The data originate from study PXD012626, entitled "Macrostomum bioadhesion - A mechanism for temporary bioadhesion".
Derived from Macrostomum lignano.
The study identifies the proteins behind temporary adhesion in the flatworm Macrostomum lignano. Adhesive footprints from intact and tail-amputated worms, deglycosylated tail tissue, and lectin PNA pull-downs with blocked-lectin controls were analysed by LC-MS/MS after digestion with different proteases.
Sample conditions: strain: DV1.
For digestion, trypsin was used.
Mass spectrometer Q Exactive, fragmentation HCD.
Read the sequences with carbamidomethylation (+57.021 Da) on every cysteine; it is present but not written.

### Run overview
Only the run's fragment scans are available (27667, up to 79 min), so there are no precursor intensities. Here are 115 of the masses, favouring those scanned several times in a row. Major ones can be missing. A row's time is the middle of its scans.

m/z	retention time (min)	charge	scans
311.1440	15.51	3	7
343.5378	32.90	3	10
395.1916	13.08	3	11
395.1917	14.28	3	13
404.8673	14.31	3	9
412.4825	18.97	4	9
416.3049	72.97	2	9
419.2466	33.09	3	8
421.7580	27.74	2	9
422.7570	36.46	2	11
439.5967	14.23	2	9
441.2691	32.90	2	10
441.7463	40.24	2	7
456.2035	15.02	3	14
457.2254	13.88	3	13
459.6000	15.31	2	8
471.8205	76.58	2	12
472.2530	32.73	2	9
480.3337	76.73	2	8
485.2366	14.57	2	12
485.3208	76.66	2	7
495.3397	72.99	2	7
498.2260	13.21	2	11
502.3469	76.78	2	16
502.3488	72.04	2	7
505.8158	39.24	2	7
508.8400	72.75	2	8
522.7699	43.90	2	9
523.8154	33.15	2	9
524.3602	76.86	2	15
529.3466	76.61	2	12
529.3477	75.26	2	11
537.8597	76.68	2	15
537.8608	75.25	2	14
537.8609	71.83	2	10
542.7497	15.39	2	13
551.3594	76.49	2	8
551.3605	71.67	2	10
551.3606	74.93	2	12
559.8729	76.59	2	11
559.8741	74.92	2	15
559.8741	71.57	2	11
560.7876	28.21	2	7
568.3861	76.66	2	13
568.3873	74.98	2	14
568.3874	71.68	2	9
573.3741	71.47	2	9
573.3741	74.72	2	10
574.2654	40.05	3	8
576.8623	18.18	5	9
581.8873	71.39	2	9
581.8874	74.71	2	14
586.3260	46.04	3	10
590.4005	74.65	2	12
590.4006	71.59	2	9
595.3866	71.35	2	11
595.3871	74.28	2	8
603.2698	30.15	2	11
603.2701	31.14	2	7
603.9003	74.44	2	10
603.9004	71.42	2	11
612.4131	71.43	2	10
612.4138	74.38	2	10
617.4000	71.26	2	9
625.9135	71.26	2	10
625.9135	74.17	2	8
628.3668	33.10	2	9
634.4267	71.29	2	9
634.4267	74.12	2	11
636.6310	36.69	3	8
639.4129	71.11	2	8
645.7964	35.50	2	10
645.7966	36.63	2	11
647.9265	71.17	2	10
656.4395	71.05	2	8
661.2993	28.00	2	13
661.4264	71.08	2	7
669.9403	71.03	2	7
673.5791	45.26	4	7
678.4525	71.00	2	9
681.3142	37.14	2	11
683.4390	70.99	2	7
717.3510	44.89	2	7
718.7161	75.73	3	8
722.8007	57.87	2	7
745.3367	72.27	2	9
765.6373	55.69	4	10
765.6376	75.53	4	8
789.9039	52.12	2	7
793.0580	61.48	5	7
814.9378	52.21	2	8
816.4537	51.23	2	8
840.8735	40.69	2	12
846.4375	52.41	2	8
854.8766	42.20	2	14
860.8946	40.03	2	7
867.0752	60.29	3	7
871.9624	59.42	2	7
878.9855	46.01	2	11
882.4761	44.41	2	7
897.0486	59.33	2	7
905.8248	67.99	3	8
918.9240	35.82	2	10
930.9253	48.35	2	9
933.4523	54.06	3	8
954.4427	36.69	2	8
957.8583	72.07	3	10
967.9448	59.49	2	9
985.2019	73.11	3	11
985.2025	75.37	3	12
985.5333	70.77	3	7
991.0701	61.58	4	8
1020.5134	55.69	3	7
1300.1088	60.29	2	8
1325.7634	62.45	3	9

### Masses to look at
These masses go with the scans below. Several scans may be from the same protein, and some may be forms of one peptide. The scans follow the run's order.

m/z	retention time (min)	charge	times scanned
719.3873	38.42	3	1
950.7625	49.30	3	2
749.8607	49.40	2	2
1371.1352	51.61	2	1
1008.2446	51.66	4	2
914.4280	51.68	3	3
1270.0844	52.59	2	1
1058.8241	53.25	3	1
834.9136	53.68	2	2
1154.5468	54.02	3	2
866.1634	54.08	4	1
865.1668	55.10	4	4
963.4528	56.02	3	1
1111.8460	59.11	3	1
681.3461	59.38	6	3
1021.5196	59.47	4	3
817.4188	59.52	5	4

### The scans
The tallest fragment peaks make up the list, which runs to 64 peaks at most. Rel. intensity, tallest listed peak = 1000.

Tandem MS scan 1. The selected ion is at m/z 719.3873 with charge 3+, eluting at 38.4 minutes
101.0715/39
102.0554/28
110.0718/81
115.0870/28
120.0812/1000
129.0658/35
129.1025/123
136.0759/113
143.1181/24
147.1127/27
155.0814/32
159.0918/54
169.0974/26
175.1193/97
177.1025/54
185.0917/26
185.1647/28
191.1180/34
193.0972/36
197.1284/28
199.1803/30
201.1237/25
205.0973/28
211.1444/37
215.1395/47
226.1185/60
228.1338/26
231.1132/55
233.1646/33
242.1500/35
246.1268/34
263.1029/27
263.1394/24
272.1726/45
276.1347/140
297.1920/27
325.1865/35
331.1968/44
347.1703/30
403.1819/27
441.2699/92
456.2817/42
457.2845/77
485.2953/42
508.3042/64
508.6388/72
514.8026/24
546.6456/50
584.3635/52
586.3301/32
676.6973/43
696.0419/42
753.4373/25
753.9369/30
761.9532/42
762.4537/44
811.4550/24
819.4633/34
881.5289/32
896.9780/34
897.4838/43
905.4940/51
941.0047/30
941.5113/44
Peak annotations: [(175.12, "y1+ +R"), (272.17, "y2+ +P"), (485.30, "y4+ +GR"), (584.36, "y5+ +V"), (881.53, "y8+ +PSI"), (441.27, "y8++"), (514.80, "y9++ +F"), (761.95, "y14++"), (819.46, "y15++ +D"), (905.49, "y17++ +GD"), (941.00, "y18++ +A"), (676.70, "y19+++ +F"), (129.07, "b2+ +AG"), (276.13, "b3+ +F"), (347.17, "b4+ +A"), (753.44, "y14-NH3++"), (896.98, "y17-NH3++"), (101.07, "a2+"), (169.10, "internal-AP"), (177.10, "internal-GF-CO"), (185.09, "internal-PS"), (201.12, "internal-SI"), (205.10, "internal-GF"), (120.08, "imm. F"), (753.94, "y14-NH3++ M+1"), (762.45, "y14++ M+1"), (897.48, "y17-NH3++ M+1"), (941.51, "y18++ M+1")]
Top hit: AGFAGDDAPRAVFPSIVGRPR (confidence 90%)

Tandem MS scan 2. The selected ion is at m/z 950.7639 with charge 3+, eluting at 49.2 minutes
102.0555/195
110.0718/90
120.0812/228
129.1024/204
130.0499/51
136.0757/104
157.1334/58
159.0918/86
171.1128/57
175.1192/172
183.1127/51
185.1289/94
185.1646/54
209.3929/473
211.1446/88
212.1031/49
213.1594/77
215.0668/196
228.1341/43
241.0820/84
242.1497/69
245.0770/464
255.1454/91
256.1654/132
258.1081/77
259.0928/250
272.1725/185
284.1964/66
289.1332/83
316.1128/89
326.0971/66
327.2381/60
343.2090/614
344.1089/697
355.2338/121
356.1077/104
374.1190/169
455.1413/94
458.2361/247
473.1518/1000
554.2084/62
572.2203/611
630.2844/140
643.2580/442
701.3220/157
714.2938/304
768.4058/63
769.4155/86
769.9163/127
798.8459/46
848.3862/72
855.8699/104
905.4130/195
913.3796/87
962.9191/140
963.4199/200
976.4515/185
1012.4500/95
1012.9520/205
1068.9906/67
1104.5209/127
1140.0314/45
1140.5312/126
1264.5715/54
Peak annotations: [(175.12, "y1+ +R"), (272.17, "y2+ +P"), (343.21, "y3+ +A"), (458.24, "y4+ +D"), (630.28, "y6+ +GD"), (701.32, "y7+ +A"), (848.39, "y8+ +F"), (905.41, "y9+ +G"), (976.45, "y10+ +A"), (1264.57, "y12+ +CK"), (798.85, "y16++"), (855.87, "y17++ +N"), (913.38, "y18++ +D"), (962.92, "y19++ +V"), (1012.45, "y20++ +V"), (1068.99, "y21++ +L"), (1104.52, "y22++ +A"), (1140.03, "y23++ +A"), (215.07, "b2+ +(+42.01)-GD"), (344.11, "b3+ +E"), (473.15, "b4+ +E"), (572.22, "b5+ +V"), (643.26, "b6+ +A"), (714.29, "b7+ +A"), (255.15, "y2-NH3+"), (326.10, "b3-H2O+"), (455.14, "b4-H2O+"), (554.21, "b5-H2O+"), (316.11, "a3+"), (157.13, "internal-AL-CO"), (171.11, "internal-VA"), (185.13, "internal-AL"), (185.16, "internal-LV-CO"), (213.16, "internal-LV"), (241.08, "internal-EE-H2O"), (242.15, "internal-VAA"), (245.08, "internal-DE"), (256.17, "internal-AAL"), (259.09, "internal-EE"), (284.20, "internal-ALV"), (289.13, "internal-CK"), (355.23, "internal-VAAL"), (356.11, "internal-DEE-H2O"), (374.12, "internal-DEE"), (102.06, "imm. E"), (120.08, "imm. F"), (963.42, "y19++ M+1"), (1012.95, "y20++ M+1")]
Top hit: (+42.01)-GDEEVAALVVDNGSGMCKAGFAGDDAPR (confidence 99%)

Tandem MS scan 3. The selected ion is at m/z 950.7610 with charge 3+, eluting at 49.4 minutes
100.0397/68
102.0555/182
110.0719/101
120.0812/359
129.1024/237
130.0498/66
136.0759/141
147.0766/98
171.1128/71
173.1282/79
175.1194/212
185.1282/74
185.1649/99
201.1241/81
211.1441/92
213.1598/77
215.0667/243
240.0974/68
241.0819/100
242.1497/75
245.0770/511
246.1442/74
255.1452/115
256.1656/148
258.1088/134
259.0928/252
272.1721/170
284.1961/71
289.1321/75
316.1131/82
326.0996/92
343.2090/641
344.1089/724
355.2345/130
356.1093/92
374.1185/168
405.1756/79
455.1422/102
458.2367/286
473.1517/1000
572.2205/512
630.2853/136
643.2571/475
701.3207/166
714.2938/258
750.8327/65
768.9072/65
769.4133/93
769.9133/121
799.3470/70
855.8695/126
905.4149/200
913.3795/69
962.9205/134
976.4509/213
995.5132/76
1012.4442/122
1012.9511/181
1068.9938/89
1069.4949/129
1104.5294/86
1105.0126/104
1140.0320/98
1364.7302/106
The same precursor as scan 2 and at about the same time. Recurring here: scan 2's y9+, y10+, y17++, y18++, y19++, y20++, y21++ and y23++.
Peak annotations: [(175.12, "y1+ +R"), (272.17, "y2+ +P"), (343.21, "y3+ +A"), (458.24, "y4+ +D"), (630.29, "y6+ +GD"), (701.32, "y7+ +A"), (905.41, "y9+ +GF"), (976.45, "y10+ +A"), (855.87, "y17++"), (913.38, "y18++ +D"), (962.92, "y19++ +V"), (1012.44, "y20++ +V"), (1068.99, "y21++ +L"), (1140.03, "y23++ +AA"), (100.04, "b1+ +(+42.01)-G"), (215.07, "b2+ +D"), (344.11, "b3+ +E"), (473.15, "b4+ +E"), (572.22, "b5+ +V"), (643.26, "b6+ +A"), (714.29, "b7+ +A"), (255.15, "y2-NH3+"), (326.10, "b3-H2O+"), (455.14, "b4-H2O+"), (316.11, "a3+"), (171.11, "internal-VA"), (185.13, "internal-AL"), (185.16, "internal-LV-CO"), (213.16, "internal-LV"), (241.08, "internal-EE-H2O"), (242.15, "internal-VAA"), (245.08, "internal-DE"), (256.17, "internal-AAL"), (259.09, "internal-EE"), (284.20, "internal-ALV"), (289.13, "internal-CK"), (355.23, "internal-VAAL"), (356.11, "internal-DEE-H2O"), (374.12, "internal-DEE"), (102.06, "imm. E"), (120.08, "imm. F"), (1012.95, "y20++ M+1"), (1069.49, "y21++ M+1")]
Top hit: (+42.01)-GDEEVAALVVDNGSGMCKAGFAGDDAPR (confidence 99%)

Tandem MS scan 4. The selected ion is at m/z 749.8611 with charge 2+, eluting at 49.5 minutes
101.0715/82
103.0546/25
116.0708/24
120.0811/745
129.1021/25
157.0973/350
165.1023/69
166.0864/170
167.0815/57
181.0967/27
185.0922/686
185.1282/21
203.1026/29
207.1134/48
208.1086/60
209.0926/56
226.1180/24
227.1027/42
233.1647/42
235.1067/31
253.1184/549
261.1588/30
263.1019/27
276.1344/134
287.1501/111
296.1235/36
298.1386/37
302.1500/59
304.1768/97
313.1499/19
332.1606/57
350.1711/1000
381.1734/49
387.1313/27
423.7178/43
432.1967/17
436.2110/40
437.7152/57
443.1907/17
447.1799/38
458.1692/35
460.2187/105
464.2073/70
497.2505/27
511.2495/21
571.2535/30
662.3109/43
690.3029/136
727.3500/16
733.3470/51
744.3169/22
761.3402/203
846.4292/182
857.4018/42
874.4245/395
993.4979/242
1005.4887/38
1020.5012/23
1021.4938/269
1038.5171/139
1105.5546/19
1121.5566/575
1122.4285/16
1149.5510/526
Peak annotations: [(166.09, "y1+ +F"), (253.12, "y2+ +S"), (350.17, "y3+ +P"), (304.18, "b2+ +FR"), (464.21, "b3+ +C"), (690.30, "b5+ +PE"), (761.34, "b6+ +A"), (381.17, "b6++"), (874.42, "b7+ +L"), (437.72, "b7++"), (1021.49, "b8+ +F"), (511.25, "b8++"), (1149.55, "b9+ +Q"), (235.11, "y2-H2O+"), (332.16, "y3-H2O+"), (460.22, "y4-H2O+"), (287.15, "b2-NH3+"), (447.18, "b3-NH3+"), (744.32, "b6-NH3+"), (857.40, "b7-NH3+"), (436.21, "a3+"), (662.31, "a5+"), (733.35, "a6+"), (846.43, "a7+"), (993.50, "a8+"), (1121.56, "a9+"), (157.10, "internal-PS-CO"), (167.08, "internal-PS-H2O"), (185.09, "internal-PS"), (185.13, "internal-AL"), (209.09, "internal-PE-H2O"), (226.12, "internal-QP"), (227.10, "internal-PE"), (233.16, "internal-LF-CO"), (261.16, "internal-LF"), (276.13, "internal-FQ"), (298.14, "internal-PEA"), (313.15, "internal-QPS"), (387.13, "internal-CPE"), (458.17, "internal-CPEA"), (101.07, "imm. Q"), (120.08, "imm. F")]
Top hit: FRCPEALFQPSF (confidence 99%)

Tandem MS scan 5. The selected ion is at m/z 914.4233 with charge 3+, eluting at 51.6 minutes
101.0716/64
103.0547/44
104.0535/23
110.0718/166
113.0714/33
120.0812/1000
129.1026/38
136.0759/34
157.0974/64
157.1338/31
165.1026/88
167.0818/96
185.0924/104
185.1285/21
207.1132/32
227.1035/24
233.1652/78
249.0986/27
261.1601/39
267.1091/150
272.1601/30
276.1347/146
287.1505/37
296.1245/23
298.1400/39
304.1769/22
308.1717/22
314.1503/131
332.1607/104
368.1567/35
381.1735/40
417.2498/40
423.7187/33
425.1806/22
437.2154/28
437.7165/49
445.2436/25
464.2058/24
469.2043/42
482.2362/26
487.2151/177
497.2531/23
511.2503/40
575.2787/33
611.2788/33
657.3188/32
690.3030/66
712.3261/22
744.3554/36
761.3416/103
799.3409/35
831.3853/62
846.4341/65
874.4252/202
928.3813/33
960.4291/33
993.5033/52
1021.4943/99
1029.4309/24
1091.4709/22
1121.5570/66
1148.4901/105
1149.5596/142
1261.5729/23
Compared with scan 4, the neutral mass is about 1242.54 Da heavier. The peaks in common include that scan's b5+, b6+, b6++, b7+, b7++, b8+, b8++ and b9+.
Peak annotations: [(487.22, "y4+"), (657.32, "y6+ +GI"), (744.36, "y7+ +S"), (831.39, "y8+ +S"), (960.43, "y9+ +E"), (1091.47, "y10+ +M"), (1148.49, "y11+ +G"), (1261.57, "y12+ +L"), (304.18, "b2+ +FR"), (464.21, "b3+ +C"), (690.30, "b5+ +PE"), (761.34, "b6+ +A"), (381.17, "b6++"), (874.43, "b7+ +L"), (437.72, "b7++"), (1021.49, "b8+ +F"), (511.25, "b8++"), (1149.56, "b9+ +Q"), (575.28, "b9++"), (469.20, "y4-H2O+"), (287.15, "b2-NH3+"), (846.43, "a7+"), (993.50, "a8+"), (1121.56, "a9+"), (157.10, "internal-PS-CO"), (157.13, "internal-AL-CO"), (167.08, "internal-PS-H2O"), (185.09, "internal-PS"), (185.13, "internal-AL"), (227.10, "internal-PE"), (233.17, "internal-LF-CO"), (249.10, "internal-HE-H2O"), (261.16, "internal-LF"), (267.11, "internal-HE"), (276.13, "internal-FQ"), (298.14, "internal-PEA"), (308.17, "internal-GIH"), (314.15, "internal-PSF-H2O"), (332.16, "internal-PSF"), (368.16, "internal-HET"), (437.22, "internal-GIHE"), (445.24, "internal-PSFL"), (101.07, "imm. Q"), (104.05, "imm. M"), (110.07, "imm. H"), (120.08, "imm. F")]
Top hit: FRCPEALFQPSFLGMESSGIHETT (confidence 90%)

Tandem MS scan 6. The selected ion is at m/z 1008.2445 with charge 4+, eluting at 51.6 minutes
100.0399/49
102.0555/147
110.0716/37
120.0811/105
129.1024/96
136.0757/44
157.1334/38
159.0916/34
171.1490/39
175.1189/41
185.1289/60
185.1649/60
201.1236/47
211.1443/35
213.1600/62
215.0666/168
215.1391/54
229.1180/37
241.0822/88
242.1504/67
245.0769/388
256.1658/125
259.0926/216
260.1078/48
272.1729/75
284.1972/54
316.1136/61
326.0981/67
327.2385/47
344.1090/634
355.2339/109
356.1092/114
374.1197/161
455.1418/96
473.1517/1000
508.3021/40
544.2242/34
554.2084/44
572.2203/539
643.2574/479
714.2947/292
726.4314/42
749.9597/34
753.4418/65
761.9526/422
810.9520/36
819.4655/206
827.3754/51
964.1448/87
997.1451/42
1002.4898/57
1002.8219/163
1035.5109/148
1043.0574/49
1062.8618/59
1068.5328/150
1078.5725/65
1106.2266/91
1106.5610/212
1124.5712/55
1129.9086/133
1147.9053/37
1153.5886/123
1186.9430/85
Against scan 2, this peptide measures about 1179.68 Da heavier. Shared peaks include that scan's b2+, b3+, b4+, b5+, b6+, b7+, y1+ and y2+.
Peak annotations: [(175.12, "y1+ +R"), (272.17, "y2+ +P"), (726.43, "y13++"), (761.95, "y14++ +A"), (508.30, "y14+++"), (819.47, "y15++ +D"), (1043.06, "y20++"), (1078.57, "y21++ +A"), (964.14, "y28+++"), (1002.49, "y29+++ +D"), (1035.51, "y30+++ +V"), (1068.53, "y31+++ +V"), (1106.23, "y32+++ +L"), (1129.91, "y33+++ +A"), (1153.59, "y34+++ +A"), (100.04, "b1+ +(+42.01)-G"), (215.07, "b2+ +D"), (344.11, "b3+ +E"), (473.15, "b4+ +E"), (572.22, "b5+ +V"), (643.26, "b6+ +A"), (714.29, "b7+ +A"), (827.38, "b8+ +L"), (753.44, "y14-NH3++"), (810.95, "y15-NH3++"), (326.10, "b3-H2O+"), (455.14, "b4-H2O+"), (554.21, "b5-H2O+"), (316.11, "a3+"), (544.22, "a5+"), (157.13, "internal-AL-CO"), (185.13, "internal-AL"), (185.16, "internal-LV-CO"), (201.12, "internal-SI"), (213.16, "internal-LV"), (229.12, "internal-EV"), (241.08, "internal-EE-H2O"), (242.15, "internal-VAA"), (245.08, "internal-DE"), (256.17, "internal-AAL"), (259.09, "internal-EE"), (284.20, "internal-ALV"), (355.23, "internal-VAAL"), (356.11, "internal-DEE-H2O"), (374.12, "internal-DEE"), (102.06, "imm. E"), (120.08, "imm. F"), (1002.82, "y29+++ M+1"), (1106.56, "y32+++ M+1")]
Top hit: (+42.01)-GDEEVAALVVDNGSGMCKAGFAGDDAPRAVFPSIVGRPR (confidence 90%)

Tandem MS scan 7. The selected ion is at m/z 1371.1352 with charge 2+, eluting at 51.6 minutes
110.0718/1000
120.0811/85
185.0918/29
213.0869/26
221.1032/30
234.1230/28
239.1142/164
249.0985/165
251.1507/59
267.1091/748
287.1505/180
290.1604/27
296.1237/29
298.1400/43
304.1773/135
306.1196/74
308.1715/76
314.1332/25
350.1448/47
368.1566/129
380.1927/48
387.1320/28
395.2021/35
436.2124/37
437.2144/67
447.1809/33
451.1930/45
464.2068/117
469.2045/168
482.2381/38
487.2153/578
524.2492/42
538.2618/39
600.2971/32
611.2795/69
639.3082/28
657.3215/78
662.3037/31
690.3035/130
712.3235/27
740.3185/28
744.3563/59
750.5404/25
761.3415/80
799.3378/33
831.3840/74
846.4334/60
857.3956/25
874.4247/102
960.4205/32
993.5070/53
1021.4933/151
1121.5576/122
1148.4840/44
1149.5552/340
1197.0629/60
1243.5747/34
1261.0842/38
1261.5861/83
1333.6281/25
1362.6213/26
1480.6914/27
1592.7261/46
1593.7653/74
Same neutral mass as scan 5, at another charge and at about the same time. Recurring here: that scan's b9+, y4+, y6+, y7+, y8+, y9+, y11+ and y12+.
Peak annotations: [(487.22, "y4+"), (600.30, "y5+ +I"), (657.32, "y6+ +G"), (744.36, "y7+ +S"), (831.38, "y8+ +S"), (960.42, "y9+ +E"), (1148.48, "y11+ +GM"), (1261.59, "y12+ +L"), (1592.73, "y15+ +PSF"), (304.18, "b2+ +FR"), (464.21, "b3+ +C"), (690.30, "b5+ +PE"), (761.34, "b6+ +A"), (874.42, "b7+ +L"), (1021.49, "b8+ +F"), (1149.56, "b9+ +Q"), (1333.63, "b11+ +PS"), (1480.69, "b12+ +F"), (1261.08, "b22++"), (469.20, "y4-H2O+"), (639.31, "y6-H2O+"), (1243.57, "y12-H2O+"), (287.15, "b2-NH3+"), (447.18, "b3-NH3+"), (857.40, "b7-NH3+"), (436.21, "a3+"), (662.30, "a5+"), (846.43, "a7+"), (1121.56, "a9+"), (1362.62, "precursor-NH3++"), (185.09, "internal-PS"), (239.11, "internal-HE-CO"), (249.10, "internal-HE-H2O"), (251.15, "internal-IH"), (267.11, "internal-HE"), (298.14, "internal-PEA"), (308.17, "internal-GIH"), (350.14, "internal-HET-H2O"), (368.16, "internal-HET"), (380.19, "internal-IHE"), (387.13, "internal-CPE"), (395.20, "internal-SGIH"), (437.21, "internal-GIHE"), (110.07, "imm. H"), (120.08, "imm. F")]
Top hit: FRCPEALFQPSFLGMESSGIHETT (confidence 99%)

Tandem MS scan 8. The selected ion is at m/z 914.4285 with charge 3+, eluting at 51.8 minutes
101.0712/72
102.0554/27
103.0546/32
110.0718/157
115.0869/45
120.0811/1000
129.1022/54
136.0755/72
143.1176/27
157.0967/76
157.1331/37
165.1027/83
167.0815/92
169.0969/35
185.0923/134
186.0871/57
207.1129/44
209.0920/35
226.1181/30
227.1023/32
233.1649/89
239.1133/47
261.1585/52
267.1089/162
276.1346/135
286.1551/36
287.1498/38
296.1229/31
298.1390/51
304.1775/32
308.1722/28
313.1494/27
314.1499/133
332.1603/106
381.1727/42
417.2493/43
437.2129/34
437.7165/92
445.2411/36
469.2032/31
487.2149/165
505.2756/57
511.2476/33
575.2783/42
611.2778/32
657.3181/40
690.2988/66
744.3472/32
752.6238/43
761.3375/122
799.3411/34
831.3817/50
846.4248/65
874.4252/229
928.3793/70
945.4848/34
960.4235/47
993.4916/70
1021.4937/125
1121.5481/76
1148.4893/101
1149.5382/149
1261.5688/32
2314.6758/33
The same neutral mass as scan 7, in a different charge state and at about the same time. Shared peaks include that scan's b9+, y4+, y6+, y7+, y8+, y9+, y11+ and y12+.
Peak annotations: [(487.21, "y4+"), (657.32, "y6+ +GI"), (744.35, "y7+ +S"), (831.38, "y8+ +S"), (960.42, "y9+ +E"), (1148.49, "y11+ +GM"), (1261.57, "y12+ +L"), (304.18, "b2+ +FR"), (690.30, "b5+ +CPE"), (761.34, "b6+ +A"), (381.17, "b6++"), (874.43, "b7+ +L"), (437.72, "b7++"), (1021.49, "b8+ +F"), (511.25, "b8++"), (1149.54, "b9+ +Q"), (575.28, "b9++"), (102.06, "y1-H2O+"), (469.20, "y4-H2O+"), (287.15, "b2-NH3+"), (846.42, "a7+"), (993.49, "a8+"), (1121.55, "a9+"), (157.10, "internal-PS-CO"), (167.08, "internal-PS-H2O"), (185.09, "internal-PS"), (209.09, "internal-PE-H2O"), (226.12, "internal-QP"), (227.10, "internal-PE"), (233.16, "internal-LF-CO"), (239.11, "internal-HE-CO"), (261.16, "internal-LF"), (267.11, "internal-HE"), (276.13, "internal-FQ"), (298.14, "internal-PEA"), (308.17, "internal-GIH"), (313.15, "internal-QPS"), (314.15, "internal-PSF-H2O"), (332.16, "internal-PSF"), (437.21, "internal-GIHE"), (445.24, "internal-PSFL"), (101.07, "imm. Q"), (110.07, "imm. H"), (120.08, "imm. F")]
Top hit: FRCPEALFQPSFLGMESSGIHETT (confidence 99%)

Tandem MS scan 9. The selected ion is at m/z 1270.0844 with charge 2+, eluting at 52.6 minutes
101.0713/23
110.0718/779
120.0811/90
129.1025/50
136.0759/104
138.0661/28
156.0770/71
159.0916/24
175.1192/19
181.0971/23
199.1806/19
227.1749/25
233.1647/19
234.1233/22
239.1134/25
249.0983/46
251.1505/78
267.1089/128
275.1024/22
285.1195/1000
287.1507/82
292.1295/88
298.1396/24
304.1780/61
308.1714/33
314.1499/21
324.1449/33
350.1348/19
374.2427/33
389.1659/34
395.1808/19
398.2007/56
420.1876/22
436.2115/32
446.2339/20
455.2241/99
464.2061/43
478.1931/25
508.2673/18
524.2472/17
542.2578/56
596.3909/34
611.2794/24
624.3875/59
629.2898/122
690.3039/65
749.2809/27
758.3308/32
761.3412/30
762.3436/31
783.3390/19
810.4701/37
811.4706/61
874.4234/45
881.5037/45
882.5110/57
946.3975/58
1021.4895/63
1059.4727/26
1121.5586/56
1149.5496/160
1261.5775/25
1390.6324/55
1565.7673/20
Compared with scan 5, this peptide measures about 202.09 Da lighter. Shared peaks include that scan's b2+, b3+, b5+, b6+, b7+, b8+ and b9+. Shifted by that mass: that scan's y4+ to 285.12 (y2+ here), y6+ to 455.22 (y4+ here), y7+ to 542.26 (y5+ here), y8+ to 629.29 (y6+ here), y9+ to 758.33 (y7+ here).
Peak annotations: [(285.12, "y2+ +HE"), (398.20, "y3+ +I"), (455.22, "y4+ +G"), (542.26, "y5+ +S"), (629.29, "y6+ +S"), (758.33, "y7+ +E"), (946.40, "y9+ +GM"), (1059.47, "y10+ +L"), (1390.63, "y13+ +PSF"), (304.18, "b2+ +FR"), (464.21, "b3+ +C"), (690.30, "b5+ +PE"), (761.34, "b6+ +A"), (874.42, "b7+ +L"), (1021.49, "b8+ +F"), (1149.55, "b9+ +Q"), (267.11, "y2-H2O+"), (524.25, "y5-H2O+"), (611.28, "y6-H2O+"), (287.15, "b2-NH3+"), (436.21, "a3+"), (1121.56, "a9+"), (1261.58, "precursor-NH3++"), (251.15, "internal-IH"), (298.14, "internal-PEA"), (308.17, "internal-GIH"), (101.07, "imm. Q"), (110.07, "imm. H"), (120.08, "imm. F")]
Top hit: FRCPEALFQPSFLGMESSGIHE (confidence 90%)

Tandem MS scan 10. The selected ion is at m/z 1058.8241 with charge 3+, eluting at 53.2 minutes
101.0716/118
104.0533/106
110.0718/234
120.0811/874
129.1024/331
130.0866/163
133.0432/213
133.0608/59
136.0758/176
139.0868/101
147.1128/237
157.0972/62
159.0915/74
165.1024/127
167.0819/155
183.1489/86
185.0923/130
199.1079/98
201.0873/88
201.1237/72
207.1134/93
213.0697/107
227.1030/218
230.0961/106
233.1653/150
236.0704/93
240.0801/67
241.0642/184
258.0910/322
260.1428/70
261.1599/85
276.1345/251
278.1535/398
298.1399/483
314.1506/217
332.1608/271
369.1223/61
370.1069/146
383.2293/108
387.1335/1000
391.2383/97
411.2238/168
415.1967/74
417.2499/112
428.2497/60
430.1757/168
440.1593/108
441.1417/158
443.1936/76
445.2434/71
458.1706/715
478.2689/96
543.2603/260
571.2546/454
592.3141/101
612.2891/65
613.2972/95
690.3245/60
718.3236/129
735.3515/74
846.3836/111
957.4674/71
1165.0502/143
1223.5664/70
Peak annotations: [(147.11, "y1+ +K"), (278.15, "y2+ +M"), (391.24, "y3+ +I"), (478.27, "y4+ +S"), (592.31, "y5+ +N"), (957.47, "y8+ +TTY"), (1223.57, "y10+ +HE"), (612.29, "y10++"), (1165.05, "y21++"), (258.09, "b2+ +CP"), (387.13, "b3+ +E"), (458.17, "b4+ +A"), (571.25, "b5+ +L"), (718.32, "b6+ +F"), (846.38, "b7+ +Q"), (129.10, "y1-H2O+"), (130.09, "y1-NH3+"), (260.14, "y2-H2O+"), (240.08, "b2-H2O+"), (369.12, "b3-H2O+"), (440.16, "b4-H2O+"), (133.04, "a1+"), (230.10, "a2+"), (430.18, "a4+"), (543.26, "a5+"), (690.32, "a6+"), (157.10, "internal-PS-CO"), (167.08, "internal-PS-H2O"), (185.09, "internal-PS"), (199.11, "internal-PE-CO"), (201.09, "internal-EA"), (201.12, "internal-SI"), (227.10, "internal-PE"), (233.17, "internal-LF-CO"), (261.16, "internal-LF"), (276.13, "internal-FQ"), (298.14, "internal-PEA"), (314.15, "internal-PSF-H2O"), (332.16, "internal-PSF"), (411.22, "internal-PEAL"), (445.24, "internal-PSFL"), (101.07, "imm. Q"), (104.05, "imm. M"), (110.07, "imm. H"), (120.08, "imm. F"), (136.08, "imm. Y")]
Top hit: CPEALFQPSFLGMESSGIHETTYNSIMK (confidence 90%)

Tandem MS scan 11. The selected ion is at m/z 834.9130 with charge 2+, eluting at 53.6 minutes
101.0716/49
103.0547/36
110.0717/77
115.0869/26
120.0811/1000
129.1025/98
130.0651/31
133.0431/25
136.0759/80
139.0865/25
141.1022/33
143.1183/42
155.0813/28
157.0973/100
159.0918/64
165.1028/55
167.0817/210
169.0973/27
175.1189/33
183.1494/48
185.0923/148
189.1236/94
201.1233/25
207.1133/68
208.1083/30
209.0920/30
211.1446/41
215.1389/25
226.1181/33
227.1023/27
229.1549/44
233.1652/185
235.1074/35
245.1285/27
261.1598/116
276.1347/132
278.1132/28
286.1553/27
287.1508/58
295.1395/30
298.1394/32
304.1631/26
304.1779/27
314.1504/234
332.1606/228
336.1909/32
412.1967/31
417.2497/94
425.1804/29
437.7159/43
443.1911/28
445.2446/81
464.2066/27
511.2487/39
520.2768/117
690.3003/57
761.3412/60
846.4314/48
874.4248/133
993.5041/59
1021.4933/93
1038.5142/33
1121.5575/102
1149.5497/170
Compared with scan 4, the neutral mass is about 170.10 Da heavier. Recurring here: that scan's b3+, b5+, b6+, b7+, b7++, b8+, b8++ and b9+. Moved by the same mass: that scan's y1+ to 336.19 (y3+ here), y3+ to 520.28 (y5+ here).
Peak annotations: [(189.12, "y2+ +LG"), (336.19, "y3+ +F"), (520.28, "y5+ +PS"), (304.18, "b2+ +FR"), (464.21, "b3+ +C"), (690.30, "b5+ +PE"), (761.34, "b6+ +A"), (874.42, "b7+ +L"), (437.72, "b7++"), (1021.49, "b8+ +F"), (511.25, "b8++"), (1149.55, "b9+ +Q"), (287.15, "b2-NH3+"), (846.43, "a7+"), (993.50, "a8+"), (1121.56, "a9+"), (298.14, "internal-PEA"), (314.15, "internal-PSF-H2O"), (332.16, "internal-PSF"), (445.24, "internal-PSFL"), (101.07, "imm. Q"), (120.08, "imm. F"), (133.04, "imm. C(cam)")]
Top hit: FRCPEALFQPSFLG (confidence 99%)

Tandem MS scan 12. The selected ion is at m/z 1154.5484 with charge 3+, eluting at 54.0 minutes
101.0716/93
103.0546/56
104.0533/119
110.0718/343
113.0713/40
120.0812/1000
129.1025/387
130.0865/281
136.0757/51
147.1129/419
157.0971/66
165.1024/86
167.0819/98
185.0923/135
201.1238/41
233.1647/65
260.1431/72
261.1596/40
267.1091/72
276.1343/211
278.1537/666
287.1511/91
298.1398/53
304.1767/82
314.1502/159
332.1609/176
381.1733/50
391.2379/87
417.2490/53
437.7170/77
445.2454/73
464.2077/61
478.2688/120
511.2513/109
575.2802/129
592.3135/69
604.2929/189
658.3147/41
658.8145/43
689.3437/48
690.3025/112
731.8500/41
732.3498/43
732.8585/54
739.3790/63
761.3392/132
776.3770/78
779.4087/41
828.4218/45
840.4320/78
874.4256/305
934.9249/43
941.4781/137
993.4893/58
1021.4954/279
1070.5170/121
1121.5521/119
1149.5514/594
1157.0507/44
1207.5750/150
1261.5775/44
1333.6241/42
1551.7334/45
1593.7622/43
Against scan 8, the neutral mass is about 720.36 Da heavier. Shared peaks include scan 8's b6+, b6++, b7+, b7++, b8+, b8++, b9+ and b9++. Moved by the same mass: that scan's y4+ to 1207.58 (y10+ here), y8+ to 1551.73 (y14+ here).
Peak annotations: [(147.11, "y1+ +K"), (278.15, "y2+ +M"), (391.24, "y3+ +I"), (478.27, "y4+ +S"), (592.31, "y5+ +N"), (739.38, "y6+ +F"), (840.43, "y7+ +T"), (941.48, "y8+ +T"), (1070.52, "y9+ +E"), (1207.58, "y10+ +H"), (604.29, "y10++"), (689.34, "y12++ +GI"), (732.86, "y13++ +S"), (1551.73, "y14+ +S"), (776.38, "y14++"), (934.92, "y17++ +GME"), (1157.05, "y21++"), (304.18, "b2+ +FR"), (464.21, "b3+ +C"), (690.30, "b5+ +PE"), (761.34, "b6+ +A"), (381.17, "b6++"), (874.43, "b7+ +L"), (437.72, "b7++"), (1021.50, "b8+ +F"), (511.25, "b8++"), (1149.55, "b9+ +Q"), (575.28, "b9++"), (1333.62, "b11+ +PS"), (129.10, "y1-H2O+"), (130.09, "y1-NH3+"), (260.14, "y2-H2O+"), (287.15, "b2-NH3+"), (658.31, "b11-H2O++"), (658.81, "b11-NH3++"), (731.85, "b12-H2O++"), (732.35, "b12-NH3++"), (1121.55, "a9+"), (157.10, "internal-PS-CO"), (167.08, "internal-PS-H2O"), (185.09, "internal-PS"), (201.12, "internal-SI"), (233.16, "internal-LF-CO"), (261.16, "internal-LF"), (267.11, "internal-HE"), (276.13, "internal-FQ"), (298.14, "internal-PEA"), (314.15, "internal-PSF-H2O"), (332.16, "internal-PSF"), (445.25, "internal-PSFL"), (101.07, "imm. Q"), (104.05, "imm. M"), (110.07, "imm. H"), (120.08, "imm. F")]
Top hit: FRCPEALFQPSFLGMESSGIHETTFNSIMK (confidence 99%)

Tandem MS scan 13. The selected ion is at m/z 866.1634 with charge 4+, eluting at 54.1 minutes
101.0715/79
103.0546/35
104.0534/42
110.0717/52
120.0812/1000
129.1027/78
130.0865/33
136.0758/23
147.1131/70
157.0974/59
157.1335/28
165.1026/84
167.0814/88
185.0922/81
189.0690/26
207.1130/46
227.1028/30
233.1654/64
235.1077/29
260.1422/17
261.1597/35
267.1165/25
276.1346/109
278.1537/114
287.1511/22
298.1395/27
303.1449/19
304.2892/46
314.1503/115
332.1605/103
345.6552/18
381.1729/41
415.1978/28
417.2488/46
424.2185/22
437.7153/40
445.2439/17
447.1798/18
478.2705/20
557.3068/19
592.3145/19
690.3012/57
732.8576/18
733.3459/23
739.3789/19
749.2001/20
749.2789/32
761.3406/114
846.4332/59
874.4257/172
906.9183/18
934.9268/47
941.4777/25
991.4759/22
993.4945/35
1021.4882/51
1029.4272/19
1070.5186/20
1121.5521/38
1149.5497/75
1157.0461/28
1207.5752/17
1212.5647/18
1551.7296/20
The same neutral mass as scan 12, in a different charge state and at about the same time. Recurring here: scan 12's y6+, y8+, y9+, y10+, y13++, y14+, y17++ and y21++.
Peak annotations: [(147.11, "y1+ +K"), (278.15, "y2+ +M"), (478.27, "y4+ +SI"), (592.31, "y5+ +N"), (739.38, "y6+ +F"), (941.48, "y8+ +TT"), (1070.52, "y9+ +E"), (1207.58, "y10+ +H"), (732.86, "y13++ +SGI"), (1551.73, "y14+ +S"), (934.93, "y17++ +GME"), (991.48, "y18++ +L"), (1157.05, "y21++ +PSF"), (690.30, "b5+"), (345.66, "b5++"), (761.34, "b6+ +A"), (381.17, "b6++"), (874.43, "b7+ +L"), (437.72, "b7++"), (1021.49, "b8+ +F"), (1149.55, "b9+ +Q"), (129.10, "y1-H2O+"), (130.09, "y1-NH3+"), (260.14, "y2-H2O+"), (1212.56, "y22-NH3++"), (287.15, "b2-NH3+"), (447.18, "b3-NH3+"), (733.35, "a6+"), (846.43, "a7+"), (993.49, "a8+"), (1121.55, "a9+"), (157.10, "internal-PS-CO"), (167.08, "internal-PS-H2O"), (185.09, "internal-PS"), (189.07, "internal-GM"), (207.11, "internal-SF-CO"), (227.10, "internal-PE"), (233.17, "internal-LF-CO"), (235.11, "internal-SF"), (261.16, "internal-LF"), (276.13, "internal-FQ"), (298.14, "internal-PEA"), (314.15, "internal-PSF-H2O"), (332.16, "internal-PSF"), (445.24, "internal-PSFL"), (101.07, "imm. Q"), (104.05, "imm. M"), (110.07, "imm. H"), (120.08, "imm. F")]
Top hit: FRCPEALFQPSFLGMESSGIHETTFNSIMK (confidence 99%)

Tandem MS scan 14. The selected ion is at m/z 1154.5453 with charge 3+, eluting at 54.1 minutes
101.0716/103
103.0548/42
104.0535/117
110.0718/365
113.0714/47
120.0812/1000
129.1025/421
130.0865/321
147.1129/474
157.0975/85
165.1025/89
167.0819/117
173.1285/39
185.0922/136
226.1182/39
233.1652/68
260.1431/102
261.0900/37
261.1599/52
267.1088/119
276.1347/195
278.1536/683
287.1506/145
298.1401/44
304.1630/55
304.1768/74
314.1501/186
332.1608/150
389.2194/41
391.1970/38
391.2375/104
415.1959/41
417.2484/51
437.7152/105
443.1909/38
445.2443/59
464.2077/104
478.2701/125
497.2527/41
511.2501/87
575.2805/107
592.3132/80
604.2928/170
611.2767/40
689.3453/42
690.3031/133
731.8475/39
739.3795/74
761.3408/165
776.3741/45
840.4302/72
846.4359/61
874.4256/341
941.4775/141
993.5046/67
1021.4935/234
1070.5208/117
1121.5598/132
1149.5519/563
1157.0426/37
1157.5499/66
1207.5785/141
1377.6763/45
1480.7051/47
The same precursor as scan 12 and at about the same time. The peaks in common include that scan's y7+, y8+, y9+, y10+, y10++, y12++, y14++ and y21++.
Peak annotations: [(147.11, "y1+ +K"), (278.15, "y2+ +M"), (391.24, "y3+ +I"), (478.27, "y4+ +S"), (592.31, "y5+ +N"), (739.38, "y6+ +F"), (840.43, "y7+ +T"), (941.48, "y8+ +T"), (1070.52, "y9+ +E"), (1207.58, "y10+ +H"), (604.29, "y10++"), (1377.68, "y12+ +GI"), (689.35, "y12++"), (776.37, "y14++ +SS"), (1157.04, "y21++"), (304.18, "b2+ +FR"), (464.21, "b3+ +C"), (690.30, "b5+ +PE"), (761.34, "b6+ +A"), (874.43, "b7+ +L"), (437.72, "b7++"), (1021.49, "b8+ +F"), (511.25, "b8++"), (1149.55, "b9+ +Q"), (575.28, "b9++"), (1480.71, "b12+ +PSF"), (129.10, "y1-H2O+"), (130.09, "y1-NH3+"), (260.14, "y2-H2O+"), (287.15, "b2-NH3+"), (731.85, "b12-H2O++"), (993.50, "a8+"), (1121.56, "a9+"), (157.10, "internal-PS-CO"), (167.08, "internal-PS-H2O"), (185.09, "internal-PS"), (226.12, "internal-QP"), (233.17, "internal-LF-CO"), (261.09, "internal-ME"), (261.16, "internal-LF"), (267.11, "internal-HE"), (276.13, "internal-FQ"), (298.14, "internal-PEA"), (314.15, "internal-PSF-H2O"), (332.16, "internal-PSF"), (389.22, "internal-LFQ"), (445.24, "internal-PSFL"), (101.07, "imm. Q"), (104.05, "imm. M"), (110.07, "imm. H"), (120.08, "imm. F"), (1157.55, "y21++ M+1")]
Top hit: FRCPEALFQPSFLGMESSGIHETTFNSIMK (confidence 99%)

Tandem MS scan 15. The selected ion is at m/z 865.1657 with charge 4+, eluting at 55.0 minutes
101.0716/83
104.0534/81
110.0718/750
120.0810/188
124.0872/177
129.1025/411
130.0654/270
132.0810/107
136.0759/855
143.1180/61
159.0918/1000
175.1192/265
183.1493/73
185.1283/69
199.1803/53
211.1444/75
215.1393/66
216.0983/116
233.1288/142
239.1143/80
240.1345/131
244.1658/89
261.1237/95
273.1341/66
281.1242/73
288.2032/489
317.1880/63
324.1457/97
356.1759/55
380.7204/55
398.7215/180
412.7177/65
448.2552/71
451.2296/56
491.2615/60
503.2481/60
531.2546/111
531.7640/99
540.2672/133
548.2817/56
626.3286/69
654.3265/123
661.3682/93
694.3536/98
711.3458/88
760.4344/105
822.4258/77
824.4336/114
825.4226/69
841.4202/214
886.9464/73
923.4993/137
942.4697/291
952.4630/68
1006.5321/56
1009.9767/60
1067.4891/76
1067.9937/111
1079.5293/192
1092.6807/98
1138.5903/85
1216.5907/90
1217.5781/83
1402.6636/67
Peak annotations: [(175.12, "y1+ +R"), (288.20, "y2+ +L"), (694.35, "y5+ +YNE"), (841.42, "y6+ +F"), (942.47, "y7+ +T"), (1079.53, "y8+ +H"), (540.27, "y8++"), (1216.59, "y9+ +H"), (1402.66, "y10+ +W"), (822.43, "y12++ +KI"), (886.95, "y13++ +E"), (952.46, "y14++ +M"), (1009.98, "y15++ +D"), (1067.49, "y16++ +D"), (261.12, "b2+ +YP"), (654.33, "b5+ +IE(+14.02)H"), (711.35, "b6+ +G"), (356.18, "b6++"), (824.43, "b7+ +I"), (412.72, "b7++"), (923.50, "b8+ +V"), (1138.59, "b10+ +TN"), (1006.53, "b9-H2O+"), (233.13, "a2+"), (626.33, "a5+"), (183.15, "internal-PI-CO"), (211.14, "internal-PI"), (216.10, "internal-TN"), (239.11, "internal-HT"), (281.12, "internal-E(+14.02)H"), (324.15, "internal-WH"), (451.23, "internal-IE(+14.02)HG"), (491.26, "internal-PIE(+14.02)H"), (548.28, "internal-PIE(+14.02)HG"), (661.37, "internal-PIE(+14.02)HGI"), (104.05, "imm. M"), (110.07, "imm. H"), (120.08, "imm. F"), (136.08, "imm. Y"), (159.09, "imm. W"), (1067.99, "y16++ M+1")]
Top hit: YPIE(+14.02)HGIVTNWDDMEKIWHHTFYNELR (confidence 80%)

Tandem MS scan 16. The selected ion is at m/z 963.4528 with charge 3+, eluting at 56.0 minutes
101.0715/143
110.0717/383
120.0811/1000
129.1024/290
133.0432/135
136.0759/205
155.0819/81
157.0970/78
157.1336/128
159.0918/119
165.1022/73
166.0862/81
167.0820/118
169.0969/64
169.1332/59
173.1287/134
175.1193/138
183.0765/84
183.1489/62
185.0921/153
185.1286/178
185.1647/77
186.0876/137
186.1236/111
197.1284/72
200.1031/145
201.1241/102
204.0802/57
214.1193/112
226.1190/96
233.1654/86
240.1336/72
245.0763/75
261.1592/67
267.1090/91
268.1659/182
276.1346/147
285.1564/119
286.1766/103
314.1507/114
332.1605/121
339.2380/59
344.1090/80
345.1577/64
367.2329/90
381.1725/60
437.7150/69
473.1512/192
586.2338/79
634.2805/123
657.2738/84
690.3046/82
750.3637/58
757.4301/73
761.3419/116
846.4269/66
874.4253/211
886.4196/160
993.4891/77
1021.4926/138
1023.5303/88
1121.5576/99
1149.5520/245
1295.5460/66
Against scan 8, this peptide measures about 147.07 Da heavier. Shared peaks include scan 8's b5+, b6+, b6++, b7+, b7++, b8+ and b9+. Shifted by that mass: scan 8's y4+ to 634.28 (y5+ here), y11+ to 1295.55 (y12+ here).
Peak annotations: [(166.09, "y1+ +F"), (634.28, "y5+"), (1295.55, "y12+"), (690.30, "b5+"), (761.34, "b6+ +A"), (381.17, "b6++"), (874.43, "b7+ +L"), (437.72, "b7++"), (1021.49, "b8+ +F"), (1149.55, "b9+ +Q"), (846.43, "a7+"), (1121.56, "a9+"), (314.15, "internal-PSF-H2O"), (332.16, "internal-PSF"), (101.07, "imm. Q"), (110.07, "imm. H"), (120.08, "imm. F"), (133.04, "imm. C(cam)")]
Top hit: FRCPEALFQPSFLGMESSGIHETTF (confidence 90%)

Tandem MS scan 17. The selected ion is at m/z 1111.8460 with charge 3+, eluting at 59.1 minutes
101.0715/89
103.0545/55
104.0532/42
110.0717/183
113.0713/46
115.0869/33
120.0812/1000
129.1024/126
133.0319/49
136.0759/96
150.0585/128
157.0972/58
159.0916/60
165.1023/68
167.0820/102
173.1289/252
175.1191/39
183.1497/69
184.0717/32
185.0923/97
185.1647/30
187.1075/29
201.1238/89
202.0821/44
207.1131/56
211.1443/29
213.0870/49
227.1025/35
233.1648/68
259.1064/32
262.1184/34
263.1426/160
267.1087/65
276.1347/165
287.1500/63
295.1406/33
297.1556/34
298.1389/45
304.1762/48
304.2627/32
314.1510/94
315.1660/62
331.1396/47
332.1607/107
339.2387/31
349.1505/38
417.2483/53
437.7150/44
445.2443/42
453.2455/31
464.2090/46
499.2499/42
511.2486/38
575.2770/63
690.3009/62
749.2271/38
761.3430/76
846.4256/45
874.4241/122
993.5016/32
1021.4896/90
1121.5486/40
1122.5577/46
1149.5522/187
Relative to scan 14, the neutral mass is about 128.10 Da lighter. Recurring here: that scan's b5+, b6+, b7+, b7++, b8+, b8++, b9+ and b9++. Shifted by that mass: that scan's y2+ to 150.06 (y1+ here), y3+ to 263.14 (y2+ here).
Peak annotations: [(150.06, "y1+ +M"), (263.14, "y2+ +I"), (304.18, "b2+ +FR"), (464.21, "b3+ +C"), (690.30, "b5+ +PE"), (761.34, "b6+ +A"), (874.42, "b7+ +L"), (437.72, "b7++"), (1021.49, "b8+ +F"), (511.25, "b8++"), (1149.55, "b9+ +Q"), (575.28, "b9++"), (332.16, "y3-H2O+"), (287.15, "b2-NH3+"), (846.43, "a7+"), (993.50, "a8+"), (1121.55, "a9+"), (157.10, "internal-PS-CO"), (167.08, "internal-PS-H2O"), (173.13, "internal-SI-CO"), (184.07, "internal-NS-H2O"), (185.09, "internal-PS"), (201.12, "internal-SI"), (202.08, "internal-NS"), (227.10, "internal-PE"), (262.12, "internal-FN"), (267.11, "internal-HE"), (276.13, "internal-FQ"), (297.16, "internal-NSI-H2O"), (298.14, "internal-PEA"), (315.17, "internal-NSI"), (331.14, "internal-FNS-H2O"), (349.15, "internal-FNS"), (445.24, "internal-PSFL"), (101.07, "imm. Q"), (104.05, "imm. M"), (110.07, "imm. H"), (120.08, "imm. F"), (1122.56, "a9+ M+1")]
Top hit: FRCPEALFQPSFLGMESSGIHETTFNSIM (confidence 90%)

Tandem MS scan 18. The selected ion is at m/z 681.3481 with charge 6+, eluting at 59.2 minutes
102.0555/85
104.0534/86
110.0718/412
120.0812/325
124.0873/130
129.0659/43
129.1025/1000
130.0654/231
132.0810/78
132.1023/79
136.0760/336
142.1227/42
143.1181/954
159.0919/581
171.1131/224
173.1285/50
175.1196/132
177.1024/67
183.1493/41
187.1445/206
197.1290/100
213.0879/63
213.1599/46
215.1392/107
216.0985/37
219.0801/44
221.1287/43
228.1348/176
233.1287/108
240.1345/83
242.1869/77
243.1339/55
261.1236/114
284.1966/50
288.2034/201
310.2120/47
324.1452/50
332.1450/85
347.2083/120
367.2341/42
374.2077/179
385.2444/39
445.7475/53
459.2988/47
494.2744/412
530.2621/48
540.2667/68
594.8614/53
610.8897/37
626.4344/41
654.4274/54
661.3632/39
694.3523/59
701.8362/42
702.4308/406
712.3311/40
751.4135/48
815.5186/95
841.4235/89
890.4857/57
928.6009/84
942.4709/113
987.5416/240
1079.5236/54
Peak annotations: [(175.12, "y1+ +R"), (288.20, "y2+ +L"), (694.35, "y5+ +YNE"), (841.42, "y6+ +F"), (942.47, "y7+ +T"), (1079.52, "y8+ +H"), (540.27, "y8++"), (701.84, "y10++ +WH"), (171.11, "b2+ +GI"), (284.20, "b3+ +L"), (385.24, "b4+ +T"), (367.23, "b4-H2O+"), (143.12, "a2+"), (187.14, "internal-LT-CO"), (197.13, "internal-LT-H2O"), (213.16, "internal-IV"), (215.14, "internal-LT"), (216.10, "internal-TN"), (233.13, "internal-YP-CO"), (242.19, "internal-LK"), (243.13, "internal-IE"), (261.12, "internal-YP"), (324.15, "internal-WH"), (374.21, "internal-YPI"), (102.06, "imm. E"), (104.05, "imm. M"), (110.07, "imm. H"), (120.08, "imm. F"), (136.08, "imm. Y"), (159.09, "imm. W")]
Top hit: GILTLKYPIEHGIVTNWDDMEK(+14.02)IWHHTFYNELR (confidence 10%); GILTLKYPIE(+14.02)HGIVTNWDDMEKIWHHTFYNELR (confidence 10%); GILTLKYPIEHGIVTNWDDME(+14.02)KIWHHTFYNELR (confidence 10%); GILTLK(+14.02)YPIEHGIVTNWDDMEKIWHHTFYNELR (confidence 5%)

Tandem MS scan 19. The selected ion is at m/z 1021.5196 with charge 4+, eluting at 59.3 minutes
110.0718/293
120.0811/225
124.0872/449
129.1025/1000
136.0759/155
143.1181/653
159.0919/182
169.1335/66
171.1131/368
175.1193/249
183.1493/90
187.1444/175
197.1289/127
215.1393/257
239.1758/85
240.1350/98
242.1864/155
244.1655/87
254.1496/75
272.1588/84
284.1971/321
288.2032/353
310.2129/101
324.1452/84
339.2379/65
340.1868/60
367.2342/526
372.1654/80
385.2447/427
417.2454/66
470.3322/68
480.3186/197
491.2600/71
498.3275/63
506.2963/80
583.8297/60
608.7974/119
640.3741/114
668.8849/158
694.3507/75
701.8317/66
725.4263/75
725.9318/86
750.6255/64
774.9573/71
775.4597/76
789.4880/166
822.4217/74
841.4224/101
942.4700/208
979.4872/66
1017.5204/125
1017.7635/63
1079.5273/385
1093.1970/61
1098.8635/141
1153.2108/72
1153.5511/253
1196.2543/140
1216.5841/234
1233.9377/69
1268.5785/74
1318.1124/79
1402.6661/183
Peak annotations: [(175.12, "y1+ +R"), (288.20, "y2+ +L"), (417.25, "y3+ +E"), (694.35, "y5+ +YN"), (841.42, "y6+ +F"), (942.47, "y7+ +T"), (1079.53, "y8+ +H"), (1216.58, "y9+ +H"), (608.80, "y9++"), (1402.67, "y10+ +W"), (701.83, "y10++"), (822.42, "y12++ +KI"), (1098.86, "y26+++"), (1153.21, "y27+++ +Y"), (171.11, "b2+ +GI"), (284.20, "b3+ +L"), (385.24, "b4+ +T"), (498.33, "b5+ +L"), (789.49, "b7+ +KY"), (640.37, "b11++"), (668.88, "b12++ +G"), (725.43, "b13++ +I"), (774.96, "b14++ +V"), (367.23, "b4-H2O+"), (480.32, "b5-H2O+"), (143.12, "a2+"), (470.33, "a5+"), (187.14, "internal-LT-CO"), (197.13, "internal-LT-H2O"), (215.14, "internal-LT"), (242.19, "internal-LK"), (324.15, "internal-WH"), (491.26, "internal-PIE(+14.02)H"), (506.30, "internal-TLKY"), (110.07, "imm. H"), (120.08, "imm. F"), (136.08, "imm. Y"), (159.09, "imm. W"), (725.93, "b13++ M+1"), (775.46, "b14++ M+1"), (1153.55, "y27+++ M+1")]
Top hit: GILTLKYPIE(+14.02)HGIVTNWDDMEKIWHHTFYNELR (confidence 80%)

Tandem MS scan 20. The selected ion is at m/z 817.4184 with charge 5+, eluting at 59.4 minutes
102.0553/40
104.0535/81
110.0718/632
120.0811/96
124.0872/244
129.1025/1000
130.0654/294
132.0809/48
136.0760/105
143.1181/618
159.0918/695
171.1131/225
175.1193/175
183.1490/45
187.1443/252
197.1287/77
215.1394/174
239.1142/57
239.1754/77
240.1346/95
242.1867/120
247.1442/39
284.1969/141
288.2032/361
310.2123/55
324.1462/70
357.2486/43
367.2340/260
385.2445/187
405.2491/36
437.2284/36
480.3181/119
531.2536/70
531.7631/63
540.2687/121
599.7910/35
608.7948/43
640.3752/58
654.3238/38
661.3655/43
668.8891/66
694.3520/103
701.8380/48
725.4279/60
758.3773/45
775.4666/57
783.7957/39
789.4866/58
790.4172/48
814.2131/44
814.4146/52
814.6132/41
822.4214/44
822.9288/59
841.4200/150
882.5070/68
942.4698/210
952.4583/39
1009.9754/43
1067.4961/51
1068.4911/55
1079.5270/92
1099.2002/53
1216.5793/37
Peak annotations: [(175.12, "y1+ +R"), (288.20, "y2+ +L"), (694.35, "y5+ +YNE"), (841.42, "y6+ +F"), (942.47, "y7+ +T"), (1079.53, "y8+ +H"), (540.27, "y8++"), (1216.58, "y9+ +H"), (608.79, "y9++"), (701.84, "y10++ +W"), (758.38, "y11++ +I"), (822.42, "y12++ +K"), (952.46, "y14++ +ME"), (1009.98, "y15++ +D"), (1067.50, "y16++ +D"), (171.11, "b2+ +GI"), (284.20, "b3+ +L"), (385.24, "b4+ +T"), (789.49, "b7+ +LKY"), (640.38, "b11++"), (668.89, "b12++ +G"), (725.43, "b13++ +I"), (882.51, "b16++ +VTN"), (599.79, "y9-H2O++"), (367.23, "b4-H2O+"), (480.32, "b5-H2O+"), (143.12, "a2+"), (357.25, "a4+"), (187.14, "internal-LT-CO"), (197.13, "internal-LT-H2O"), (215.14, "internal-LT"), (239.11, "internal-HT"), (242.19, "internal-LK"), (324.15, "internal-WH"), (405.25, "internal-LKY"), (437.23, "internal-IWH"), (661.37, "internal-PIE(+14.02)HGI"), (102.06, "imm. E"), (104.05, "imm. M"), (110.07, "imm. H"), (120.08, "imm. F"), (136.08, "imm. Y"), (159.09, "imm. W"), (822.93, "y12++ M+1")]
Top hit: GILTLKYPIE(+14.02)HGIVTNWDDMEKIWHHTFYNELR (confidence 80%); GILTLK(+14.02)YPIEHGIVTNWDDMEKIWHHTFYNELR (confidence 5%)

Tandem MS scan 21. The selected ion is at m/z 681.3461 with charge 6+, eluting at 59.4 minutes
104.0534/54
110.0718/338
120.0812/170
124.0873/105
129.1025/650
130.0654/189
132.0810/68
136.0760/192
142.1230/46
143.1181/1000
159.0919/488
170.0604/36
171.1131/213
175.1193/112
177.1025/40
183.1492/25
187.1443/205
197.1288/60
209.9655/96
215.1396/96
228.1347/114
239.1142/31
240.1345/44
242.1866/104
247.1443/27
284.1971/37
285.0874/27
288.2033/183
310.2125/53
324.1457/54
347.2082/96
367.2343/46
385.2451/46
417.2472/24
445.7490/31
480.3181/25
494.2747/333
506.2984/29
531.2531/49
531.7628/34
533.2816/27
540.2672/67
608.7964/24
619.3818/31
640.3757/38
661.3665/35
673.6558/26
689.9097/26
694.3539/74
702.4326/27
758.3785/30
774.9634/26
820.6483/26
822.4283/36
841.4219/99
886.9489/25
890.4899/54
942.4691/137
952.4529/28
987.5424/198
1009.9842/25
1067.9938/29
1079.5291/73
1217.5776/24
Peak annotations: [(175.12, "y1+ +R"), (288.20, "y2+ +L"), (417.25, "y3+ +E"), (694.35, "y5+ +YN"), (841.42, "y6+ +F"), (942.47, "y7+ +T"), (1079.53, "y8+ +H"), (540.27, "y8++"), (608.80, "y9++ +H"), (758.38, "y11++ +IW"), (822.43, "y12++ +K"), (886.95, "y13++ +E"), (1009.98, "y15++ +DM"), (673.66, "y15+++"), (171.11, "b2+ +GI"), (284.20, "b3+ +L"), (385.25, "b4+ +T"), (640.38, "b11++"), (774.96, "b14++ +GIV"), (367.23, "b4-H2O+"), (480.32, "b5-H2O+"), (143.12, "a2+"), (187.14, "internal-LT-CO"), (197.13, "internal-LT-H2O"), (215.14, "internal-LT"), (239.11, "internal-HT"), (242.19, "internal-KI"), (324.15, "internal-WH"), (104.05, "imm. M"), (110.07, "imm. H"), (120.08, "imm. F"), (136.08, "imm. Y"), (159.09, "imm. W")]
Top hit: GILTLK(+14.02)YPIEHGIVTNWDDMEKIWHHTFYNELR (confidence 45%); GILTLKYPIE(+14.02)HGIVTNWDDMEKIWHHTFYNELR (confidence 40%)

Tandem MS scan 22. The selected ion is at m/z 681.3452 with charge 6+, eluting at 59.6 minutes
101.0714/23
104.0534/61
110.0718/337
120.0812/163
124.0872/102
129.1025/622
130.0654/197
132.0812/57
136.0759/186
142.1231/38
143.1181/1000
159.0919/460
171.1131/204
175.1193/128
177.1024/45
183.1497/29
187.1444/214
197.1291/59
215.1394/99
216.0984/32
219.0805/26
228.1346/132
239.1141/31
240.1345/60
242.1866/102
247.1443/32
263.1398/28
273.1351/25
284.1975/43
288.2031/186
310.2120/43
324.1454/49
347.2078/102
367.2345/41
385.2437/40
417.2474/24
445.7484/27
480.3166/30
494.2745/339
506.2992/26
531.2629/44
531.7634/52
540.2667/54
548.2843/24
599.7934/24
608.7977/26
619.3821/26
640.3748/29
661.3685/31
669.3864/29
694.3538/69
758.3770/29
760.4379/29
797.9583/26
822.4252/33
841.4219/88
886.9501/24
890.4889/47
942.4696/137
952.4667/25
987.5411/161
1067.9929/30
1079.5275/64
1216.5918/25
Peak annotations: [(175.12, "y1+ +R"), (288.20, "y2+ +L"), (417.25, "y3+ +E"), (694.35, "y5+ +YN"), (841.42, "y6+ +F"), (942.47, "y7+ +T"), (1079.53, "y8+ +H"), (540.27, "y8++"), (1216.59, "y9+ +H"), (608.80, "y9++"), (758.38, "y11++ +IW"), (822.43, "y12++ +K"), (886.95, "y13++ +E"), (952.47, "y14++ +M"), (171.11, "b2+ +GI"), (284.20, "b3+ +L"), (385.24, "b4+ +T"), (640.37, "b11++"), (531.26, "y8-H2O++"), (599.79, "y9-H2O++"), (367.23, "b4-H2O+"), (480.32, "b5-H2O+"), (143.12, "a2+"), (187.14, "internal-LT-CO"), (197.13, "internal-LT-H2O"), (215.14, "internal-LT"), (216.10, "internal-TN"), (239.11, "internal-HT"), (242.19, "internal-KI"), (324.15, "internal-WH"), (104.05, "imm. M"), (110.07, "imm. H"), (120.08, "imm. F"), (136.08, "imm. Y"), (159.09, "imm. W"), (531.76, "y8-H2O++ M+1")]
Top hit: GILTLK(+14.02)YPIEHGIVTNWDDMEKIWHHTFYNELR (confidence 40%); GILTLKYPIE(+14.02)HGIVTNWDDMEKIWHHTFYNELR (confidence 40%)

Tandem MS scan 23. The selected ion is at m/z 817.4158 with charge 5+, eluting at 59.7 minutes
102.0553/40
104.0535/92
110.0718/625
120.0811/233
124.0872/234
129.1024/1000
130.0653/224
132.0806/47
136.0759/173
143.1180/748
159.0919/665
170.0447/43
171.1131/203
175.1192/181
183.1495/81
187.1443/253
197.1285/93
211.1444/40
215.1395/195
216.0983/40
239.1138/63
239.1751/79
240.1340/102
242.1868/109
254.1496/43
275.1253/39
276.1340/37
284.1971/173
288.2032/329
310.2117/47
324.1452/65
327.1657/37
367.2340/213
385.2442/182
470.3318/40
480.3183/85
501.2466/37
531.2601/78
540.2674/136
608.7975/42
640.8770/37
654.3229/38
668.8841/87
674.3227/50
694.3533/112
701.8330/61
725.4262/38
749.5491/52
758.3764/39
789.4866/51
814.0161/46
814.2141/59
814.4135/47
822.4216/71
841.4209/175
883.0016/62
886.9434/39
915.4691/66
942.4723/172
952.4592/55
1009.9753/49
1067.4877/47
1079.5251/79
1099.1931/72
Peak annotations: [(175.12, "y1+ +R"), (288.20, "y2+ +L"), (694.35, "y5+ +YNE"), (841.42, "y6+ +F"), (942.47, "y7+ +T"), (1079.53, "y8+ +H"), (540.27, "y8++"), (608.80, "y9++ +H"), (701.83, "y10++ +W"), (758.38, "y11++ +I"), (822.42, "y12++ +K"), (886.94, "y13++ +E"), (952.46, "y14++ +M"), (1009.98, "y15++ +D"), (1067.49, "y16++ +D"), (171.11, "b2+ +GI"), (284.20, "b3+ +L"), (385.24, "b4+ +T"), (789.49, "b7+ +LKY"), (668.88, "b12++"), (725.43, "b13++ +I"), (531.26, "y8-H2O++"), (367.23, "b4-H2O+"), (480.32, "b5-H2O+"), (143.12, "a2+"), (814.02, "precursor-NH3^5"), (183.15, "internal-PI-CO"), (187.14, "internal-LT-CO"), (197.13, "internal-LT-H2O"), (211.14, "internal-PI"), (215.14, "internal-LT"), (216.10, "internal-TN"), (239.11, "internal-HT"), (242.19, "internal-LK"), (275.13, "internal-HH"), (324.15, "internal-WH"), (501.25, "internal-VTNW"), (102.06, "imm. E"), (104.05, "imm. M"), (110.07, "imm. H"), (120.08, "imm. F"), (136.08, "imm. Y"), (159.09, "imm. W"), (814.21, "precursor-NH3^5 M+1"), (814.41, "precursor-NH3^5 M+2")]
Top hit: GILTLKYPIE(+14.02)HGIVTNWDDMEKIWHHTFYNELR (confidence 80%); GILTLK(+14.02)YPIEHGIVTNWDDMEKIWHHTFYNELR (confidence 5%)

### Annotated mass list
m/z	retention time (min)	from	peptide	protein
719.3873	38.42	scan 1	AGFAGDDAPRAVFPSIVGRPR	Actin (A0A267GD08)
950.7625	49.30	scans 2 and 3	(+42.01)-GDEEVAALVVDNGSGMCKAGFAGDDAPR	Actin (A0A267GD08)
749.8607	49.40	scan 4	FRCPEALFQPSF	Actin (A0A267GD08)
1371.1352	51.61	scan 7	FRCPEALFQPSFLGMESSGIHETT	Actin (A0A267GD08)
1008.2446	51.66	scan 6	(+42.01)-GDEEVAALVVDNGSGMCKAGFAGDDAPRAVFPSIVGRPR	Actin (A0A267GD08)
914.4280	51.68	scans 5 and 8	FRCPEALFQPSFLGMESSGIHETT	Actin (A0A267GD08)
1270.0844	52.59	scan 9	FRCPEALFQPSFLGMESSGIHE	Actin (A0A267GD08)
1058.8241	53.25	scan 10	CPEALFQPSFLGMESSGIHETTYNSIMK	a variant or close relative of Actin (A0A267GD08)
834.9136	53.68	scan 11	FRCPEALFQPSFLG	Actin (A0A267GD08)
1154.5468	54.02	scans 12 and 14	FRCPEALFQPSFLGMESSGIHETTFNSIMK	Actin (A0A267GD08)
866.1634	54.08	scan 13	FRCPEALFQPSFLGMESSGIHETTFNSIMK	Actin (A0A267GD08)
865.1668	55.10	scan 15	YPIE(+14.02)HGIVTNWDDMEKIWHHTFYNELR (uncertain)	Actin (A0A267GD08), if the peptide is right
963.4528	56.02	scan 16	FRCPEALFQPSFLGMESSGIHETTF	Actin (A0A267GD08)
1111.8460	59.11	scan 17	FRCPEALFQPSFLGMESSGIHETTFNSIM	Actin (A0A267GD08)
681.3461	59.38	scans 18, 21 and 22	GILTLK(+14.02)YPIEHGIVTNWDDMEKIWHHTFYNELR (site uncertain)	Actin (A0A267GD08)
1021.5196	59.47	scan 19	GILTLKYPIE(+14.02)HGIVTNWDDMEKIWHHTFYNELR (uncertain)	Actin (A0A267GD08), if the peptide is right
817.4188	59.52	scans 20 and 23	GILTLKYPIE(+14.02)HGIVTNWDDMEKIWHHTFYNELR (site uncertain)	Actin (A0A267GD08)

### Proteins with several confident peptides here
- Scans 1, 2, 3, 4, 5, 6, 7, 8, 9, 10, 11, 12, 13, 14, 16, 17, 20, 21 and 23: 12 peptides of Actin (BOX15_Mlig032221g1, A0A267GD08) or of its close relatives. Scans 15, 18, 19 and 22 may belong here too.